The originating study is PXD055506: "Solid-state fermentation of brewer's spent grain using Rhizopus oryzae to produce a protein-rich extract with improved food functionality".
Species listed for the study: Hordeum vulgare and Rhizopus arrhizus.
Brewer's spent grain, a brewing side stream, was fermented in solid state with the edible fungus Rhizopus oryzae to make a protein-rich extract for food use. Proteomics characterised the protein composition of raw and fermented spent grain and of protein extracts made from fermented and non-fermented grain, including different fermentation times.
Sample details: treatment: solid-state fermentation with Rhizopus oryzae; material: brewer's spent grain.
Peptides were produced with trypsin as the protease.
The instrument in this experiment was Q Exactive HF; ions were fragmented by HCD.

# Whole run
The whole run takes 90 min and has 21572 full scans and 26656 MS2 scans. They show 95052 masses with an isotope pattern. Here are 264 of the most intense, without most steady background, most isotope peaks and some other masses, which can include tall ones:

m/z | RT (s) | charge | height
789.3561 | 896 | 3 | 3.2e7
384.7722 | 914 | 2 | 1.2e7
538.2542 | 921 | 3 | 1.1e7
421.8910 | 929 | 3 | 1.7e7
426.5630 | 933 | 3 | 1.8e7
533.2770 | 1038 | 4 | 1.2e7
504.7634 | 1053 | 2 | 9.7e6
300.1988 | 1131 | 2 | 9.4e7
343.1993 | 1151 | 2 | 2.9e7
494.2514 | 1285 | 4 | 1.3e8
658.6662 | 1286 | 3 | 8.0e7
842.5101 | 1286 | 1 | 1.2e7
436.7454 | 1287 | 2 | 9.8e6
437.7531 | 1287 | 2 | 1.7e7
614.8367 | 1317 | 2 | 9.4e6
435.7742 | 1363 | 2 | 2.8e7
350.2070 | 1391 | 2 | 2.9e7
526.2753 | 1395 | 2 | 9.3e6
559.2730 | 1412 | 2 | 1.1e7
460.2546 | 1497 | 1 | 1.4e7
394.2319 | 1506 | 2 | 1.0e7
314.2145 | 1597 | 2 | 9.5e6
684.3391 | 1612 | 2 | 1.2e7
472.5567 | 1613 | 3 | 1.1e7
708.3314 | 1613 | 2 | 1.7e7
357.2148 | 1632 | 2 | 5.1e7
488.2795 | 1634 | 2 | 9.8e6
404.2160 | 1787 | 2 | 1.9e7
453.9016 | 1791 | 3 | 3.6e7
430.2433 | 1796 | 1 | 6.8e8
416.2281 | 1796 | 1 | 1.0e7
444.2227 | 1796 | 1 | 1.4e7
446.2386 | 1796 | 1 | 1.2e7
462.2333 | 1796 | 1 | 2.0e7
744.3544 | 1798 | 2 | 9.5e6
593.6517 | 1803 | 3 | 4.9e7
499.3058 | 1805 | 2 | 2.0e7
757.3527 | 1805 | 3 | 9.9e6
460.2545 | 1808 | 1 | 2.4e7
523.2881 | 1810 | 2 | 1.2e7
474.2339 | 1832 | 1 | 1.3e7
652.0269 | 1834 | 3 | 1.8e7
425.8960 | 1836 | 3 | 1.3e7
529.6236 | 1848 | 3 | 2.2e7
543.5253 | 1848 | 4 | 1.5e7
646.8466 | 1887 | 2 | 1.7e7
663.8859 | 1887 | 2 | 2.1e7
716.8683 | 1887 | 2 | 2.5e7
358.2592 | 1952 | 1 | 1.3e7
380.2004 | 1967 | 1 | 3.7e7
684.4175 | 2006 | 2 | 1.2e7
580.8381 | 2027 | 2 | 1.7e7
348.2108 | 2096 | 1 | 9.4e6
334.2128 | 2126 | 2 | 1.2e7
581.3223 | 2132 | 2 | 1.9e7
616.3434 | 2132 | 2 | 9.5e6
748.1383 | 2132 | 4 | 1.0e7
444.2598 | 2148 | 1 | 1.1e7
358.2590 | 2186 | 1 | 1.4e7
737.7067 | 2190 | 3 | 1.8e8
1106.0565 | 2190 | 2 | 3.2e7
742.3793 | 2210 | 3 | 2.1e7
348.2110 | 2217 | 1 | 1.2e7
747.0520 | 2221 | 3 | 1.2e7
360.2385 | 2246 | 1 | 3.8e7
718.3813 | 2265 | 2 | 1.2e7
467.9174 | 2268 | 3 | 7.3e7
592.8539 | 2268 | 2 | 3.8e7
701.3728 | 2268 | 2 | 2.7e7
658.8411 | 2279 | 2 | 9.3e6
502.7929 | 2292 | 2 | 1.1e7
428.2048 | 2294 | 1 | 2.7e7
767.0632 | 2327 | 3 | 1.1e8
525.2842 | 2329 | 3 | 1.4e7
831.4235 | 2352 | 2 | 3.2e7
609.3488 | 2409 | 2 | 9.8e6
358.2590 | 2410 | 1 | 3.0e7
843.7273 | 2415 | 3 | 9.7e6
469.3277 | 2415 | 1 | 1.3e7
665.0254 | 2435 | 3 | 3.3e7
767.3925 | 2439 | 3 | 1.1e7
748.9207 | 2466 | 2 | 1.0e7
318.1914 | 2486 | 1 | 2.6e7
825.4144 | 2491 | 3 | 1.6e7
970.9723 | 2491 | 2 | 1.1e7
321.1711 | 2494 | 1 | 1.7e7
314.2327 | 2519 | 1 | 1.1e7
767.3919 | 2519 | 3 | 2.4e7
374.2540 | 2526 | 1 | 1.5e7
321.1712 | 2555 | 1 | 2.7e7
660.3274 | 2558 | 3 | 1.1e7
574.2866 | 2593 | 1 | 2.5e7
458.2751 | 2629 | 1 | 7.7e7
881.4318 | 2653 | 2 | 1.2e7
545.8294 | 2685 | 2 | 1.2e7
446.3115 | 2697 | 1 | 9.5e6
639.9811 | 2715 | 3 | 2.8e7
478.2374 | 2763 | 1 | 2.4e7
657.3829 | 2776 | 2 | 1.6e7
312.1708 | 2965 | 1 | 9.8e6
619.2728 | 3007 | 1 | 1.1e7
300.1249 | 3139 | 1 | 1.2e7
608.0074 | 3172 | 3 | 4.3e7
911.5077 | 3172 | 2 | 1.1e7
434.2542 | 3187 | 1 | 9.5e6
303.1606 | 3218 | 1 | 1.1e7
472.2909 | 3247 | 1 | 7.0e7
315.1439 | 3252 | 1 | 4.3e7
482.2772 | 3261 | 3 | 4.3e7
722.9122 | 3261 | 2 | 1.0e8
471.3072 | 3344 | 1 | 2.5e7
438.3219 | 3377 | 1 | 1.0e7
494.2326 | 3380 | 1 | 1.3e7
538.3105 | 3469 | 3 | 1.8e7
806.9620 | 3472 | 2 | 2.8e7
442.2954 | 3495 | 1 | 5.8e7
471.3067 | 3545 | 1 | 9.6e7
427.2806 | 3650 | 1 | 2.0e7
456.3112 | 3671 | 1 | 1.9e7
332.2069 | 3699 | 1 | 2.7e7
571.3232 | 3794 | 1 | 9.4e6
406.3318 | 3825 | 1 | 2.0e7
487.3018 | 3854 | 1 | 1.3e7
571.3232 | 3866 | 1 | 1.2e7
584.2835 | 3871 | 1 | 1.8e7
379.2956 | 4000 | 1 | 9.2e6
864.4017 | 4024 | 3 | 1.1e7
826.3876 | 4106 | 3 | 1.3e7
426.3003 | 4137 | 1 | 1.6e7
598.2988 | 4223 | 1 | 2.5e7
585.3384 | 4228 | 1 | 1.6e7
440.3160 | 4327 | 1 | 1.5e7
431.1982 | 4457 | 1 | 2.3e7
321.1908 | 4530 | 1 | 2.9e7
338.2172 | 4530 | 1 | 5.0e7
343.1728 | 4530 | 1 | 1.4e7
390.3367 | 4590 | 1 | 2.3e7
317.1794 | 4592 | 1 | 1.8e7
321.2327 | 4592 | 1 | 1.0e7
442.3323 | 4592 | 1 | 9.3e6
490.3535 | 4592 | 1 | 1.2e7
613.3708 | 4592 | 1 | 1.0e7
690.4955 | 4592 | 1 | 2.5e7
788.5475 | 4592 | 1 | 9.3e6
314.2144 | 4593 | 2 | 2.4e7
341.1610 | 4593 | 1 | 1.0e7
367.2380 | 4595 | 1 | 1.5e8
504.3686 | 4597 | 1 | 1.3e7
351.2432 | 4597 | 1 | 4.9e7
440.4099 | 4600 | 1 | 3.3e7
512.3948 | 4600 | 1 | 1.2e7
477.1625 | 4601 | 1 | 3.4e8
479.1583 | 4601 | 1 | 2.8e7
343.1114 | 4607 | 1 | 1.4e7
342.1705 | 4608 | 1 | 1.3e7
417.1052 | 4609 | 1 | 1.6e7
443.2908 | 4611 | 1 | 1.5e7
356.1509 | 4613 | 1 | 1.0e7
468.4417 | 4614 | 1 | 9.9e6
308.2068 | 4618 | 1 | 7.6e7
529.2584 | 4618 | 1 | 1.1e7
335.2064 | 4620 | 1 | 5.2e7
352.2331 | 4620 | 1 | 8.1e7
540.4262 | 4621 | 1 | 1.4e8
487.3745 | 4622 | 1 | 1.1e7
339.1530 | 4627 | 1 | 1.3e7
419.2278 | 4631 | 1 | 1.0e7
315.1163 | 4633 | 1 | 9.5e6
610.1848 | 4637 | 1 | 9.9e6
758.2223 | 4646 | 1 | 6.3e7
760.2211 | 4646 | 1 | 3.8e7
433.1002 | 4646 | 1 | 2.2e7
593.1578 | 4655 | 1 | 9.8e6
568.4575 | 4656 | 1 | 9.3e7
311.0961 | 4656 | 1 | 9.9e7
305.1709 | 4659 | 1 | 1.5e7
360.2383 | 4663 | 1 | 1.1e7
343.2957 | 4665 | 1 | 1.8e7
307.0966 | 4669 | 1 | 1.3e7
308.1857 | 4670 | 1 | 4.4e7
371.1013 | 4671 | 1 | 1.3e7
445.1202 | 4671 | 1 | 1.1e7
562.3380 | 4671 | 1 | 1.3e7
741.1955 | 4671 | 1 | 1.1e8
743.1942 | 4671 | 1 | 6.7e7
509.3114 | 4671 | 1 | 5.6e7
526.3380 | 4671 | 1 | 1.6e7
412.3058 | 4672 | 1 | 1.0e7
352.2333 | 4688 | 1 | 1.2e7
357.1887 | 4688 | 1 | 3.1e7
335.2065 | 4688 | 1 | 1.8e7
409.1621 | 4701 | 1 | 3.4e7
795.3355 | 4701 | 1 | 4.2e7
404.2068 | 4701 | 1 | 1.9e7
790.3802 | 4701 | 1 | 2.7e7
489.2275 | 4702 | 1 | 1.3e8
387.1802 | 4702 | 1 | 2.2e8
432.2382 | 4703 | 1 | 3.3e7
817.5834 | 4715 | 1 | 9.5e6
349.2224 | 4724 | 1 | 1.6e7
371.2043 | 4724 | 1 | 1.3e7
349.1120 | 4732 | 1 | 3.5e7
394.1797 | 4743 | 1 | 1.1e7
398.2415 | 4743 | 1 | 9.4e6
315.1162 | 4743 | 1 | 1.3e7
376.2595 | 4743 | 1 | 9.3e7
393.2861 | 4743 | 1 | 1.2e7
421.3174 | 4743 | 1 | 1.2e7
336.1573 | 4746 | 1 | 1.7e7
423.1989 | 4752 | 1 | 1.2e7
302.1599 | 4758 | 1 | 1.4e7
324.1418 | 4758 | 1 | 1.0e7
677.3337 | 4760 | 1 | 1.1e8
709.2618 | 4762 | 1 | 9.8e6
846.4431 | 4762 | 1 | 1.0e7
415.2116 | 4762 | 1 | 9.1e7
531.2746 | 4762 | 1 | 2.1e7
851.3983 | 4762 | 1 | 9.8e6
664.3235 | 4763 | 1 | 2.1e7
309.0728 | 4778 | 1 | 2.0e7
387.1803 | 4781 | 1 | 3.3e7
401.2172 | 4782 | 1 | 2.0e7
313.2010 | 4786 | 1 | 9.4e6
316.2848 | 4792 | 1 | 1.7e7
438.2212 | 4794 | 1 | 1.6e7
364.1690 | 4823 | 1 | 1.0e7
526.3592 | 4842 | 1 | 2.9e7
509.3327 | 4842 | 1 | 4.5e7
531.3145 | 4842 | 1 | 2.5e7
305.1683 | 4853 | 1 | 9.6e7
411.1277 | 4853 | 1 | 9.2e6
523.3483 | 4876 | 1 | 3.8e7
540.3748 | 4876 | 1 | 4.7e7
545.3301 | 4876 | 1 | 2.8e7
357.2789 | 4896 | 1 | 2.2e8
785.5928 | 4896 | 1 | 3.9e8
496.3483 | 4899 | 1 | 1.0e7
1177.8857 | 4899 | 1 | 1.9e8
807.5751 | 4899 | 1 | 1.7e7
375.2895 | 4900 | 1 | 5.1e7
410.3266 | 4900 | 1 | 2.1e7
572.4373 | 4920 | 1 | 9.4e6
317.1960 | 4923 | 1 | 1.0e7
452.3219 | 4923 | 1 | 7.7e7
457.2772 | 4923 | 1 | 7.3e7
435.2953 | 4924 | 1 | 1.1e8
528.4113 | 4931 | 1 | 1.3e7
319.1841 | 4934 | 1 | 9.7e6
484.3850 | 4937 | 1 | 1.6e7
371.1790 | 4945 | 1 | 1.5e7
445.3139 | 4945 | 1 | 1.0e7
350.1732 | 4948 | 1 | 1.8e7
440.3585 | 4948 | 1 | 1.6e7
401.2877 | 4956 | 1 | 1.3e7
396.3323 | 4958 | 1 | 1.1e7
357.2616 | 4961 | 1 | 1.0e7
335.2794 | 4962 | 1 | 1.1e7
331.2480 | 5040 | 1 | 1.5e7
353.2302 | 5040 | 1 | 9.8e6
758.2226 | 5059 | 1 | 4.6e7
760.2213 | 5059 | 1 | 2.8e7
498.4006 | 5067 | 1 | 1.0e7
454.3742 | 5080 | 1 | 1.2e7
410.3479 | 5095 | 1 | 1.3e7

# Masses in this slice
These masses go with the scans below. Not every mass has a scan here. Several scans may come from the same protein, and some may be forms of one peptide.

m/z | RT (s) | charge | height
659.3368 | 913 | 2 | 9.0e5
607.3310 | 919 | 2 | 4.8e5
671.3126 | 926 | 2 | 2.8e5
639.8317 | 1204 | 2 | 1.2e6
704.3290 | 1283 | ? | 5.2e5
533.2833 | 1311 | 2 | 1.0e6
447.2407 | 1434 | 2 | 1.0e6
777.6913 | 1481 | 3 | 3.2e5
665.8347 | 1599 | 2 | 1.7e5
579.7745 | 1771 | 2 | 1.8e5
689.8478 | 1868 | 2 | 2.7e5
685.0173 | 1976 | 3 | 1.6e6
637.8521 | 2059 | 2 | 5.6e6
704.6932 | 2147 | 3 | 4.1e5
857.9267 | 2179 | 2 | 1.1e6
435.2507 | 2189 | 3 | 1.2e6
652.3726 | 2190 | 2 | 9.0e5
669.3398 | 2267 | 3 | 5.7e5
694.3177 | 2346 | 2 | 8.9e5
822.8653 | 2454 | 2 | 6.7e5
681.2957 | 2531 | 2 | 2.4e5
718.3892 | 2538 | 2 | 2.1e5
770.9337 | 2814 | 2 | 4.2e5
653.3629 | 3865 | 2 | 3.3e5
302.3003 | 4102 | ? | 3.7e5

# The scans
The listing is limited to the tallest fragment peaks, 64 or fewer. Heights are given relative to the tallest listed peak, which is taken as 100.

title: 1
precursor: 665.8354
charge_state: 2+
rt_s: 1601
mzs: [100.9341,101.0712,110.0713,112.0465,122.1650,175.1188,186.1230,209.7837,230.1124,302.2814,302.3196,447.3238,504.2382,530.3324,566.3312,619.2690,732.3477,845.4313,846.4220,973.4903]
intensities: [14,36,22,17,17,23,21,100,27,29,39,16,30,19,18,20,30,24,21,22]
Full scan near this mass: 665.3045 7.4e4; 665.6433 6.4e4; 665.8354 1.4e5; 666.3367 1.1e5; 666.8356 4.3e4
Interpreted peaks: 175.1188 is y1, 504.2382 is y4, 619.2690 is y5, 732.3477 is y6, 845.4313 is y7, 973.4903 is y8, 230.1124 is b3, 101.0712 is a2
Sequence: GATQQLLDEAER - confident
Protein: CCT-beta (G6F64_005003, A0A9P6XBH6)

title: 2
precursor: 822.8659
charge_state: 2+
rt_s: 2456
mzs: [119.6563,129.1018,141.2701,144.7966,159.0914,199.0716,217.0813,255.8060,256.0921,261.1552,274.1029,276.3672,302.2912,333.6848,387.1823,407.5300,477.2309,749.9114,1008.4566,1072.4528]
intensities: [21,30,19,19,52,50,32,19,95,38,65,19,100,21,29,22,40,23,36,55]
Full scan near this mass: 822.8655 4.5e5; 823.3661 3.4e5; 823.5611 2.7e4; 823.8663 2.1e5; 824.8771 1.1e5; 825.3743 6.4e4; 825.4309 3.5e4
Interpreted peaks: 261.1552 is y2, 477.2309 is y4, 1072.4528 is y9, 217.0813 is b2, 274.1029 is b3, 387.1823 is b4, 129.1018 is y1-H2O, 1008.4566 is y9-CH4SO, 199.0716 is b2-H2O, 256.0921 is b3-H2O, 159.0914 is imm. W
Sequence: DTGLWGM(ox)YVETDNK - fairly confident
Protein: mitochondrial processing peptidase (G6F51_006848, A0A9P7C9S3)

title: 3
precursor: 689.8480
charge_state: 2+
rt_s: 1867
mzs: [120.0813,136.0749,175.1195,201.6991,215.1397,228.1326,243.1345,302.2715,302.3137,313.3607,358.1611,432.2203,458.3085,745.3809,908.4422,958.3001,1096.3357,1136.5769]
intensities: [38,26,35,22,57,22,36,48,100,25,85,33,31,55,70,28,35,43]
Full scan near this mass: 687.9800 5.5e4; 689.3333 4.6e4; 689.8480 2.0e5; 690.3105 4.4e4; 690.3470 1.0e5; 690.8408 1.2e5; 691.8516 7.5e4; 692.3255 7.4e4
Interpreted peaks: 175.1195 is y1, 432.2203 is y3, 745.3809 is y6, 908.4422 is y7, 243.1345 is b2, 358.1611 is b3, 215.1397 is a2, 136.0749 is imm. Y
Sequence: LEDIYVVDQER - confident
Protein: LSM complex subunit LSm2 (G6F51_009607, A0A9P6XJ63)

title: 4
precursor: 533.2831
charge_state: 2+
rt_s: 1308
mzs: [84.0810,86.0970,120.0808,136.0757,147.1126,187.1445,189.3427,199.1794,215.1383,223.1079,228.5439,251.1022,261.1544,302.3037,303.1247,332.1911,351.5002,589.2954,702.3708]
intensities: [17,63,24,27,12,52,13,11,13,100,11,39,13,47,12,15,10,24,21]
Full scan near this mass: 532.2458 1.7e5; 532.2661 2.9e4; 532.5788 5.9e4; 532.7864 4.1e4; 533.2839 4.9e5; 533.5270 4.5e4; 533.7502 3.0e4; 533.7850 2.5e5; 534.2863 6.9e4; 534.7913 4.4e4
Interpreted peaks: 147.1126 is y1, 261.1544 is y3, 332.1911 is y4, 589.2954 is y6, 702.3708 is y7, 251.1022 is b2, 223.1079 is a2, 84.0810 is imm. K-NH3, 86.0970 is imm. L/I, 136.0757 is imm. Y
Sequence: SYLIEQAGGK - confident
Protein: Fructose-1,6-bisphosphatase (G6F51_010528, A0A9P7C5T8)

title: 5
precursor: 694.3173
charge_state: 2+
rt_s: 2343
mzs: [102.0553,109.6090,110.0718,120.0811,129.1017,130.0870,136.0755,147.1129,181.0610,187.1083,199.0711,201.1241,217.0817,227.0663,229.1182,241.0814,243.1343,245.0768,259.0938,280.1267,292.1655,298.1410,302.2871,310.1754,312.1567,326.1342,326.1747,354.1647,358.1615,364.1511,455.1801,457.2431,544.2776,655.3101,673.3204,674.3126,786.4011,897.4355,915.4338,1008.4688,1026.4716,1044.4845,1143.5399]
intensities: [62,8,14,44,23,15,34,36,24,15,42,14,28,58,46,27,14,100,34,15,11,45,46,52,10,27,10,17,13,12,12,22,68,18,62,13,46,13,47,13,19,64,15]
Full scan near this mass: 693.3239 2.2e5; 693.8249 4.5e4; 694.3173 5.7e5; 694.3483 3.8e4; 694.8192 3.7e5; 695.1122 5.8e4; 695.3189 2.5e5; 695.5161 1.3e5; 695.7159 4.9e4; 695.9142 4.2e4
Interpreted peaks: 147.1129 is y1, 310.1754 is y2, 457.2431 is y3, 544.2776 is y4, 673.3204 is y5, 786.4011 is y6, 915.4338 is y7, 1044.4845 is y8, 1143.5399 is y9, 245.0768 is b2, 129.1017 is y1-H2O, 130.0870 is y1-NH3, 292.1655 is y2-H2O, 655.3101 is y5-H2O, 897.4355 is y7-H2O, 1026.4716 is y8-H2O, 227.0663 is b2-H2O, 326.1342 is b3-H2O, 455.1801 is b4-H2O, 102.0553 is a1, 217.0817 is a2, 201.1241 is internal-VE-CO, 229.1182 is internal-VE, 241.0814 is internal-EE-H2O, 243.1343 is internal-EL, 259.0938 is internal-EE, 358.1615 is internal-VEE, 364.1511 is internal-ESF, 120.0811 is imm. F, 136.0755 is imm. Y
Sequence: EDVEELESFYK - confident
Protein: Fructose-1,6-bisphosphatase (G6F51_010528, A0A9P7C5T8)

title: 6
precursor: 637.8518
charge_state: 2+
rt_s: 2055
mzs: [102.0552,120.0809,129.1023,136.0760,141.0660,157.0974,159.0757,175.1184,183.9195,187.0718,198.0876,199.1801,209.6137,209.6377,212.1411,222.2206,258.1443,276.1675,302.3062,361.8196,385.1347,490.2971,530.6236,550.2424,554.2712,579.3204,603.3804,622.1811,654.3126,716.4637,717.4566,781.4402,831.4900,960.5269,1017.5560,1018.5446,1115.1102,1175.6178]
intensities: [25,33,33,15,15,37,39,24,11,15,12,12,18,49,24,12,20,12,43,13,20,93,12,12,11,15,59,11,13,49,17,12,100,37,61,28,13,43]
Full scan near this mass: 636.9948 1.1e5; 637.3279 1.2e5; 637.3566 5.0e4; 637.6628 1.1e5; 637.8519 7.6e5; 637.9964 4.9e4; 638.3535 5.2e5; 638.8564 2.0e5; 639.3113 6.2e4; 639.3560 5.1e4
Interpreted peaks: 175.1184 is y1, 276.1675 is y2, 490.2971 is y4, 603.3804 is y5, 716.4637 is y6, 831.4900 is y7, 960.5269 is y8, 1017.5560 is y9, 1175.6178 is y11, 157.0974 is b2, 258.1443 is b3, 654.3126 is b7-H2O, 129.1023 is a2, 141.0660 is internal-GT-H2O, 159.0757 is internal-GT, 187.0718 is internal-GE, 102.0552 is imm. E
Sequence: VGTGEDLITLTR - confident
Protein: Fructose-1,6-bisphosphatase (G6F51_010528, A0A9P7C5T8)

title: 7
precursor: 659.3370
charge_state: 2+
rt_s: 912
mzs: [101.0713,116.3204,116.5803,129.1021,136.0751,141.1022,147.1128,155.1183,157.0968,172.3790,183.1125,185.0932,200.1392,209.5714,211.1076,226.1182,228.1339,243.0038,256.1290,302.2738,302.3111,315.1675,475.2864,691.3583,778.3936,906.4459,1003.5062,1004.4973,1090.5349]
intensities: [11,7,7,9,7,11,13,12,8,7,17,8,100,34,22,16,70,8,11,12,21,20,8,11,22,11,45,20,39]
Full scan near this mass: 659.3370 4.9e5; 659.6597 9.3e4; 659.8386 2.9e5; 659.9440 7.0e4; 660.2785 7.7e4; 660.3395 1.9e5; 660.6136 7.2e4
Interpreted peaks: 147.1128 is y1, 475.2864 is y4, 691.3583 is y6, 778.3936 is y7, 906.4459 is y8, 1003.5062 is y9, 1090.5349 is y10, 228.1339 is b2, 315.1675 is b3, 129.1021 is y1-H2O, 211.1076 is b2-NH3, 200.1392 is a2, 157.0968 is internal-SP-CO, 185.0932 is internal-SP, 226.1182 is internal-PQ, 101.0713 is imm. Q
Sequence: NISPQSSEQTVK - confident
Protein: RRM domain-containing protein (G6F64_012068, A0A9P6WYI7)

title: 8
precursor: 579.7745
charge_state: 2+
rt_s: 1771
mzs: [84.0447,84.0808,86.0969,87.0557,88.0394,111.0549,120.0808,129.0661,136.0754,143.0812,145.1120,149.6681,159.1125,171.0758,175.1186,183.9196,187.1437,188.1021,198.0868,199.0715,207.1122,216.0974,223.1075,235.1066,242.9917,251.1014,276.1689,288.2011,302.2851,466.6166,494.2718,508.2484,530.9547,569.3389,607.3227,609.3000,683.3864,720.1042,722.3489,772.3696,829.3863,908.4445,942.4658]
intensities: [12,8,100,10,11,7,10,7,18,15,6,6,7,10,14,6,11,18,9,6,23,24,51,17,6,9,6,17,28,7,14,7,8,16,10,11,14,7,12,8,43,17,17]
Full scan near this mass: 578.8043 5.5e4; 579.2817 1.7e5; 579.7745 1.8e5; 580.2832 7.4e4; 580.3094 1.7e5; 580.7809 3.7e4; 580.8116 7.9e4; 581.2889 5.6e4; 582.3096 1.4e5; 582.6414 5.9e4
Interpreted peaks: 175.1186 is y1, 508.2484 is y4, 607.3227 is y5, 722.3489 is y6, 908.4445 is y8, 251.1014 is b2, 223.1075 is a2, 84.0447 is imm. E-H2O, 88.0394 is imm. D, 120.0808 is imm. F, 136.0754 is imm. Y
Sequence: SYSVDVGFER - confident
Protein: Actin-related protein 3 (G6F64_004853, A0A9P7BTM8)

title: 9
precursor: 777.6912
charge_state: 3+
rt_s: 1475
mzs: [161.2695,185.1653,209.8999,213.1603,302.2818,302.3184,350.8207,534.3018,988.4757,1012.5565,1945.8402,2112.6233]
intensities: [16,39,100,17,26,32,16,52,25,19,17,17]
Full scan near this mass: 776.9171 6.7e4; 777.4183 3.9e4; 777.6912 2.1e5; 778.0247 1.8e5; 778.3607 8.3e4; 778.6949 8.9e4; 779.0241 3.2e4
Interpreted peaks: 534.3018 is y4, 988.4757 is y9, 213.1603 is b2, 185.1653 is a2
Sequence: VLEM(ox)GEELSSDHPGANDPVYR - tentative
Protein: phenylalanine 4-monooxygenase (G6F51_004147, A0A9P6YG88), if the peptide is right

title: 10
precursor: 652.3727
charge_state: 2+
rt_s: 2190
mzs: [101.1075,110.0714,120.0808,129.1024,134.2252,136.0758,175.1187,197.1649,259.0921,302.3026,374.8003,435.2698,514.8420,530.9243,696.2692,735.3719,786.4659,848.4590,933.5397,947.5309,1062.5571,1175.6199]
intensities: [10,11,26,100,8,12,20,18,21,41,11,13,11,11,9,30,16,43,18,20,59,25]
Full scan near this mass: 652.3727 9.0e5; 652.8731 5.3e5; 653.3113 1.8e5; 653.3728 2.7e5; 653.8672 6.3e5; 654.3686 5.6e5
Interpreted peaks: 175.1187 is y1, 435.2698 is y3, 735.3719 is y6, 848.4590 is y7, 947.5309 is y8, 1062.5571 is y9, 1175.6199 is y10, 101.1075 is a1, 120.0808 is imm. F
Sequence: KLDVLANDIFR - confident
Protein: Fructose-1,6-bisphosphatase (G6F51_010528, A0A9P7C5T8)

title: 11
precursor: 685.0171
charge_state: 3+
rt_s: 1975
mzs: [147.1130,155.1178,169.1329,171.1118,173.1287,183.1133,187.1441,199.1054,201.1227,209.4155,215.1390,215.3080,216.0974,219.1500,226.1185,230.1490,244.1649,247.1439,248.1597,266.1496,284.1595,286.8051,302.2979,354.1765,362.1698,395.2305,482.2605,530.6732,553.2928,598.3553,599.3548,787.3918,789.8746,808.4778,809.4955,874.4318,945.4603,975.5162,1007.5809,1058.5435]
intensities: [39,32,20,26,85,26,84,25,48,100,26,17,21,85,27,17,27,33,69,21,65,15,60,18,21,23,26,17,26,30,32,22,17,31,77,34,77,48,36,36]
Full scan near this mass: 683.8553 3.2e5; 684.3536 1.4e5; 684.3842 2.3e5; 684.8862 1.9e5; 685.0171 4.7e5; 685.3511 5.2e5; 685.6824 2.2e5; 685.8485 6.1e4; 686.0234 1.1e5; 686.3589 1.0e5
Interpreted peaks: 147.1130 is y1, 248.1597 is y2, 395.2305 is y3, 482.2605 is y4, 553.2928 is y5, 787.3918 is y7, 874.4318 is y8, 945.4603 is y9, 1058.5435 is y10, 201.1227 is b2, 230.1490 is y2-H2O, 183.1133 is b2-H2O, 284.1595 is b3-H2O, 173.1287 is a2
Sequence: LSTITNNNHLASSFASFTK - confident
Protein: mitochondrial processing peptidase (G6F51_006848, A0A9P7C9S3)

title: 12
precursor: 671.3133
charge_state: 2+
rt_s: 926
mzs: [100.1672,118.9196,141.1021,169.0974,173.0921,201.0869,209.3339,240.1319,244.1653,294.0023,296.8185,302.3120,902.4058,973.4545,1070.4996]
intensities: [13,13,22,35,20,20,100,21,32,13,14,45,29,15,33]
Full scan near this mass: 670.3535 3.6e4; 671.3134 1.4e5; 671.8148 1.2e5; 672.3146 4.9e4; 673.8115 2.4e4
Interpreted peaks: 244.1653 is y2, 902.4058 is y8, 973.4545 is y9, 1070.4996 is y10, 201.0869 is b2, 173.0921 is a2, 240.1319 is internal-AAP
Sequence: EAAPAAAEEEEPK - fairly confident
Protein: Elongation factor 1-gamma (G6F51_004261, A0A9P6YFU2)

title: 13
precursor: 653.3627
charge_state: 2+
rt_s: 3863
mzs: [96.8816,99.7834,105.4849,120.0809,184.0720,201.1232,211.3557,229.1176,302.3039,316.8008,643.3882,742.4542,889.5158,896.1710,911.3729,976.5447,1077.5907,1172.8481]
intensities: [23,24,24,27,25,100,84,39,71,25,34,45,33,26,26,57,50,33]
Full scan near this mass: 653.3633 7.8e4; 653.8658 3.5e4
Interpreted peaks: 643.3882 is y5, 742.4542 is y6, 889.5158 is y7, 976.5447 is y8, 1077.5907 is y9, 229.1176 is b2, 201.1232 is a2, 120.0809 is imm. F
Sequence: DITSFVQNLLR - confident
Protein: Actin-related protein 3 (G6F64_004853, A0A9P7BTM8)

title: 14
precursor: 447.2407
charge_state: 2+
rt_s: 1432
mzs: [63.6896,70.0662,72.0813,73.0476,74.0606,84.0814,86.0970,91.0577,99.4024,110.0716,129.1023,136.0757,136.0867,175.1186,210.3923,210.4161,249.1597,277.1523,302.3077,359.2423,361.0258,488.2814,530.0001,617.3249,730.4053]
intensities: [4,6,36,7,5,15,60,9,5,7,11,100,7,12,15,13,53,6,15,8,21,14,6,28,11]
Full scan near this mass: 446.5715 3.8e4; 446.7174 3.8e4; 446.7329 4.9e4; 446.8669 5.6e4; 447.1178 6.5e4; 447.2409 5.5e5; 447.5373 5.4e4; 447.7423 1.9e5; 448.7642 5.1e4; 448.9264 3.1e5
Interpreted peaks: 175.1186 is y1, 359.2423 is y3, 488.2814 is y4, 617.3249 is y5, 730.4053 is y6, 277.1523 is b2, 249.1597 is a2, 86.0970 is imm. L/I, 136.0757 is imm. Y
Sequence: YLEELAR - fairly confident
Protein: Ribosomal protein L15 (G6F64_009598, A0A9P7BP64)

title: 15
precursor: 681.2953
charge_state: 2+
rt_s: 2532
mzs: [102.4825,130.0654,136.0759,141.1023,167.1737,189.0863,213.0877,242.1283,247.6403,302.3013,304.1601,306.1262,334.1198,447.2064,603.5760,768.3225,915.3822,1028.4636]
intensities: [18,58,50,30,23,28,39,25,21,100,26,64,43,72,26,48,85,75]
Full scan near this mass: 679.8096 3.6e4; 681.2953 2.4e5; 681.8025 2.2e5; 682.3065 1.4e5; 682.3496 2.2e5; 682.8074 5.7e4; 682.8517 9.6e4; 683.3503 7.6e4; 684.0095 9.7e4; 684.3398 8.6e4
Interpreted peaks: 304.1601 is y2, 768.3225 is y6, 915.3822 is y7, 1028.4636 is y8, 334.1198 is b2, 447.2064 is b3, 306.1262 is a2, 136.0759 is imm. Y
Sequence: M(ox)WLFGYDEER - fairly confident
Protein: Autophagy-related protein 3 (G6F51_002396, A0A9P6YJX3)

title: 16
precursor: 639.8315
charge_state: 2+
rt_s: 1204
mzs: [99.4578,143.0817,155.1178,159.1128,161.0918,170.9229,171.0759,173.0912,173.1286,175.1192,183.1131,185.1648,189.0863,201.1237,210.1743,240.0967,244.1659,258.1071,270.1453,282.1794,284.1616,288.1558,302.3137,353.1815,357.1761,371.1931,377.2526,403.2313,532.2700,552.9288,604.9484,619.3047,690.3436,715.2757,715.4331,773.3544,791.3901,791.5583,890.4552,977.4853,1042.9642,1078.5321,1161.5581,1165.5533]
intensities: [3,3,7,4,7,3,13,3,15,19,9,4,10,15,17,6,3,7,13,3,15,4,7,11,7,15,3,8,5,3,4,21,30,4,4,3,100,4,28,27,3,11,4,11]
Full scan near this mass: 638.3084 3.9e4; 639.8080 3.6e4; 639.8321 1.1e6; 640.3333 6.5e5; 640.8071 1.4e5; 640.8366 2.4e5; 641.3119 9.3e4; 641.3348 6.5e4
Interpreted peaks: 175.1192 is y1, 403.2313 is y3, 532.2700 is y4, 619.3047 is y5, 690.3436 is y6, 791.3901 is y7, 890.4552 is y8, 977.4853 is y9, 1078.5321 is y10, 1165.5533 is y11, 201.1237 is b2, 183.1131 is b2-H2O, 284.1616 is b3-H2O, 371.1931 is b4-H2O, 173.1286 is a2, 161.0918 is internal-ST-CO, 171.0759 is internal-ST-H2O, 173.0912 is internal-TA, 189.0863 is internal-ST, 270.1453 is internal-TSV-H2O, 288.1558 is internal-TSV
Sequence: LSTSVTASEVER - confident
Protein: mitochondrial processing peptidase (G6F51_006848, A0A9P7C9S3)

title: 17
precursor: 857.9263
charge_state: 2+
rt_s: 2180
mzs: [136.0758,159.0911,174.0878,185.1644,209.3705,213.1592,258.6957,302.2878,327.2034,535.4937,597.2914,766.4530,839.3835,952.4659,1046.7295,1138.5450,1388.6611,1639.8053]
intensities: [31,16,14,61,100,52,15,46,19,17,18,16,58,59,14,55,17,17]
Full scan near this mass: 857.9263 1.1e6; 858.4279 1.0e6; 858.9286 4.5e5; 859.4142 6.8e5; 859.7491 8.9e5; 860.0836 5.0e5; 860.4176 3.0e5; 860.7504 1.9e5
Interpreted peaks: 597.2914 is y5, 839.3835 is y7, 952.4659 is y8, 1138.5450 is y9, 1388.6611 is y11, 213.1592 is b2, 327.2034 is b3, 185.1644 is a2, 136.0758 is imm. Y, 159.0911 is imm. W
Sequence: VLNSYWINQDATYK - fairly confident
Protein: Ribosomal protein L15 (G6F64_009598, A0A9P7BP64)

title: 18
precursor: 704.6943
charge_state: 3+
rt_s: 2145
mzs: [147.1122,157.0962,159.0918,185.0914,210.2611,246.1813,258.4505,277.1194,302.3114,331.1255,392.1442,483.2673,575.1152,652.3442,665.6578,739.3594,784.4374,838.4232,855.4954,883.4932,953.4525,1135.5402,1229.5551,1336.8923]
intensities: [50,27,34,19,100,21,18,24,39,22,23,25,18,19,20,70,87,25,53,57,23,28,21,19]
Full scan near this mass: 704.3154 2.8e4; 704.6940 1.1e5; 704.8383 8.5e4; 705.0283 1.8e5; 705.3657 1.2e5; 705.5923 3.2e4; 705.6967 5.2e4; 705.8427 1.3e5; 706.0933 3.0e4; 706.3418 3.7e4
Interpreted peaks: 147.1122 is y1, 246.1813 is y2, 739.3594 is y6, 838.4232 is y7, 953.4525 is y8, 1229.5551 is y10, 784.4374 is b7, 883.4932 is b8, 855.4954 is a8, 277.1194 is internal-FE, 331.1255 is internal-SQD, 392.1442 is internal-FED
Sequence: RPLTSTQVFEDVSQDYVK - fairly confident
Protein: Autophagy-related protein 3 (G6F51_002396, A0A9P6YJX3)

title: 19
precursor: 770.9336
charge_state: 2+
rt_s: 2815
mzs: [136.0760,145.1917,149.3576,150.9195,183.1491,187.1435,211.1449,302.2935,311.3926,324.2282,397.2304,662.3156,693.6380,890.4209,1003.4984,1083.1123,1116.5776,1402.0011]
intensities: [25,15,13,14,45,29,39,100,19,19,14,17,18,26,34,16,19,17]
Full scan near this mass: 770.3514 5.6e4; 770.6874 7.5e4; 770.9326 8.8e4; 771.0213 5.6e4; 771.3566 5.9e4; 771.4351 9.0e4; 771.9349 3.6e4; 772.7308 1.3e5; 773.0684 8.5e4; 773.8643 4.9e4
Interpreted peaks: 662.3156 is y6, 890.4209 is y8, 1003.4984 is y9, 1116.5776 is y10, 187.1435 is a2, 324.2282 is internal-LPI
Sequence: TLPILLDLGTNNEK - fairly confident
Protein: Malic enzyme (G6F51_007574, A0A9P7C9P5)

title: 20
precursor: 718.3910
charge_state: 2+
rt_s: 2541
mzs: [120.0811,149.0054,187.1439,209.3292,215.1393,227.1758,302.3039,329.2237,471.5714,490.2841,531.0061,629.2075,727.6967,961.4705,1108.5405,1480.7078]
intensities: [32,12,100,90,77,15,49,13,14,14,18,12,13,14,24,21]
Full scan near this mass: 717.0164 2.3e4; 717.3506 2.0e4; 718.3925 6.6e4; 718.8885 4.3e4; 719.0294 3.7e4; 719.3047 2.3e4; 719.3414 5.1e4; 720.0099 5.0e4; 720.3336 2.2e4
Interpreted peaks: 490.2841 is y4, 961.4705 is y8, 1108.5405 is y9, 215.1393 is b2, 187.1439 is a2, 227.1758 is internal-LI, 120.0811 is imm. F
Sequence: TLIFNEVETLEK - leaning
Protein: leucine--tRNA ligase (G6F51_001502, A0A9P6YM00), if the peptide is right

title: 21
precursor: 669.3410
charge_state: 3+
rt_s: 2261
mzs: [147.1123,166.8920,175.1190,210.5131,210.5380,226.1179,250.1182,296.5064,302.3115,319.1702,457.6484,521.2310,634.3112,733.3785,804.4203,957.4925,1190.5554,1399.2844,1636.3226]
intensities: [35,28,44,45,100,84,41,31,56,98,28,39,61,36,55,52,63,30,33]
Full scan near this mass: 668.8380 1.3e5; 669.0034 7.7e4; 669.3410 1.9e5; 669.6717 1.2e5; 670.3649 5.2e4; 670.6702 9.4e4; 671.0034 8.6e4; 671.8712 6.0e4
Interpreted peaks: 175.1190 is y1, 319.1702 is y3, 521.2310 is y5, 634.3112 is y6, 733.3785 is y7, 804.4203 is y8, 250.1182 is a2
Sequence: NYQSQLEPQIAVISDGSR selected as M+1 - fairly confident
Protein: Malic enzyme (G6F51_007574, A0A9P7C9P5)

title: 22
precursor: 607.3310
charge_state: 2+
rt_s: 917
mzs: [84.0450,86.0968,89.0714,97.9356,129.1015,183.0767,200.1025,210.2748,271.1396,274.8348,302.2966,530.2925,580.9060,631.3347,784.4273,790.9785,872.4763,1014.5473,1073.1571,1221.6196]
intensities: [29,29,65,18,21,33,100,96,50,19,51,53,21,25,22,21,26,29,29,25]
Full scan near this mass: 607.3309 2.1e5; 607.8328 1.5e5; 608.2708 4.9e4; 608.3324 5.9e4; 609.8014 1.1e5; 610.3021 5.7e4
Interpreted peaks: 530.2925 is y5, 631.3347 is y6, 872.4763 is y8, 1014.5473 is y10, 200.1025 is b2, 271.1396 is b3, 129.1015 is y1-H2O, 183.0767 is b2-NH3, 84.0450 is imm. Q-NH3, 86.0968 is imm. L/I
Sequence: AQAALQTPTGQK - fairly confident
Protein: a variant or close relative of RRM domain-containing protein (G6F64_012068, A0A9P6WYI7)

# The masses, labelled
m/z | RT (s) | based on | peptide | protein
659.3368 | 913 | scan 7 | NISPQSSEQTVK | RRM domain-containing protein (A0A9P6WYI7)
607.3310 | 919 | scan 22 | AQAALQTPTGQK | a variant or close relative of RRM domain-containing protein (A0A9P6WYI7)
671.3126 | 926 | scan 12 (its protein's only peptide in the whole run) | EAAPAAAEEEEPK | Elongation factor 1-gamma (A0A9P6YFU2) (rests on one peptide)
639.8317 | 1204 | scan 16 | LSTSVTASEVER | mitochondrial processing peptidase (A0A9P7C9S3)
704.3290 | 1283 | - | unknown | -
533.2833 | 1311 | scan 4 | SYLIEQAGGK | Fructose-1,6-bisphosphatase (A0A9P7C5T8)
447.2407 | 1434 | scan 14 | YLEELAR | Ribosomal protein L15 (A0A9P7BP64)
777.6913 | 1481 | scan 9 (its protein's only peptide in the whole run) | VLEM(ox)GEELSSDHPGANDPVYR (uncertain) | phenylalanine 4-monooxygenase (A0A9P6YG88), if the peptide is right (rests on one peptide)
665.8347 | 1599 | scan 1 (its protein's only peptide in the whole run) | GATQQLLDEAER | CCT-beta (A0A9P6XBH6) (rests on one peptide)
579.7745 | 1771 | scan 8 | SYSVDVGFER | Actin-related protein 3 (A0A9P7BTM8)
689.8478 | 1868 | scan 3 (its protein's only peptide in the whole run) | LEDIYVVDQER | LSM complex subunit LSm2 (A0A9P6XJ63) (rests on one peptide)
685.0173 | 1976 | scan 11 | LSTITNNNHLASSFASFTK | mitochondrial processing peptidase (A0A9P7C9S3)
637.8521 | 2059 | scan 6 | VGTGEDLITLTR | Fructose-1,6-bisphosphatase (A0A9P7C5T8)
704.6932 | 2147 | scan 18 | RPLTSTQVFEDVSQDYVK | Autophagy-related protein 3 (A0A9P6YJX3)
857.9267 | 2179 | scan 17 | VLNSYWINQDATYK | Ribosomal protein L15 (A0A9P7BP64)
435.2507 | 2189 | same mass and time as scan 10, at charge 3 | KLDVLANDIFR | Fructose-1,6-bisphosphatase (A0A9P7C5T8)
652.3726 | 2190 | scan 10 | KLDVLANDIFR | Fructose-1,6-bisphosphatase (A0A9P7C5T8)
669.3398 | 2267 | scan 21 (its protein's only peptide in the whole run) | NYQSQLEPQIAVISDGSR selected as M+1 | Malic enzyme (A0A9P7C9P5) (rests on one peptide)
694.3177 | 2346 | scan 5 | EDVEELESFYK | Fructose-1,6-bisphosphatase (A0A9P7C5T8)
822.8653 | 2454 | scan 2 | DTGLWGM(ox)YVETDNK | mitochondrial processing peptidase (A0A9P7C9S3)
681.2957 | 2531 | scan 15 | M(ox)WLFGYDEER | Autophagy-related protein 3 (A0A9P6YJX3)
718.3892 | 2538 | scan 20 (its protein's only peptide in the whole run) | TLIFNEVETLEK (uncertain) | leucine--tRNA ligase (A0A9P6YM00), if the peptide is right (rests on one peptide)
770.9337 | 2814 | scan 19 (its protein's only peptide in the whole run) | TLPILLDLGTNNEK | Malic enzyme (A0A9P7C9P5) (rests on one peptide)
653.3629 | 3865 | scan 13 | DITSFVQNLLR | Actin-related protein 3 (A0A9P7BTM8)
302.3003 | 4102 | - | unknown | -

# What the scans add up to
- Scans 2, 11 and 16: 3 peptides of mitochondrial processing peptidase (G6F51_006848, A0A9P7C9S3). These scans cover residues 303-321, 325-338 and 355-366 of its 456 residues.
- Scans 4, 5, 6 and 10: 4 peptides of Fructose-1,6-bisphosphatase (G6F51_010528, A0A9P7C5T8). These scans cover residues 11-22, 80-90, 288-297 and 325-335 of its 337 residues.
- Scans 7 and 22: 2 peptides of RRM domain-containing protein (G6F64_012068, A0A9P6WYI7) or of its close relatives.
- Scans 8 and 13: 2 peptides of Actin-related protein 3 (G6F64_004853, A0A9P7BTM8). These scans cover residues 203-213 and 271-280 of its 421 residues.
- Scans 14 and 17: 2 peptides of Ribosomal protein L15 (G6F64_009598, A0A9P7BP64). These scans cover residues 468-474 and 577-590 of its 666 residues.
- Scans 15 and 18: 2 peptides of Autophagy-related protein 3 (G6F51_002396, A0A9P6YJX3). These scans cover residues 209-236 of its 308 residues.
- Scans 19 and 21: 2 peptides of Malic enzyme (G6F51_007574, A0A9P7C9P5). These scans cover residues 137-154 and 187-200 of its 571 residues.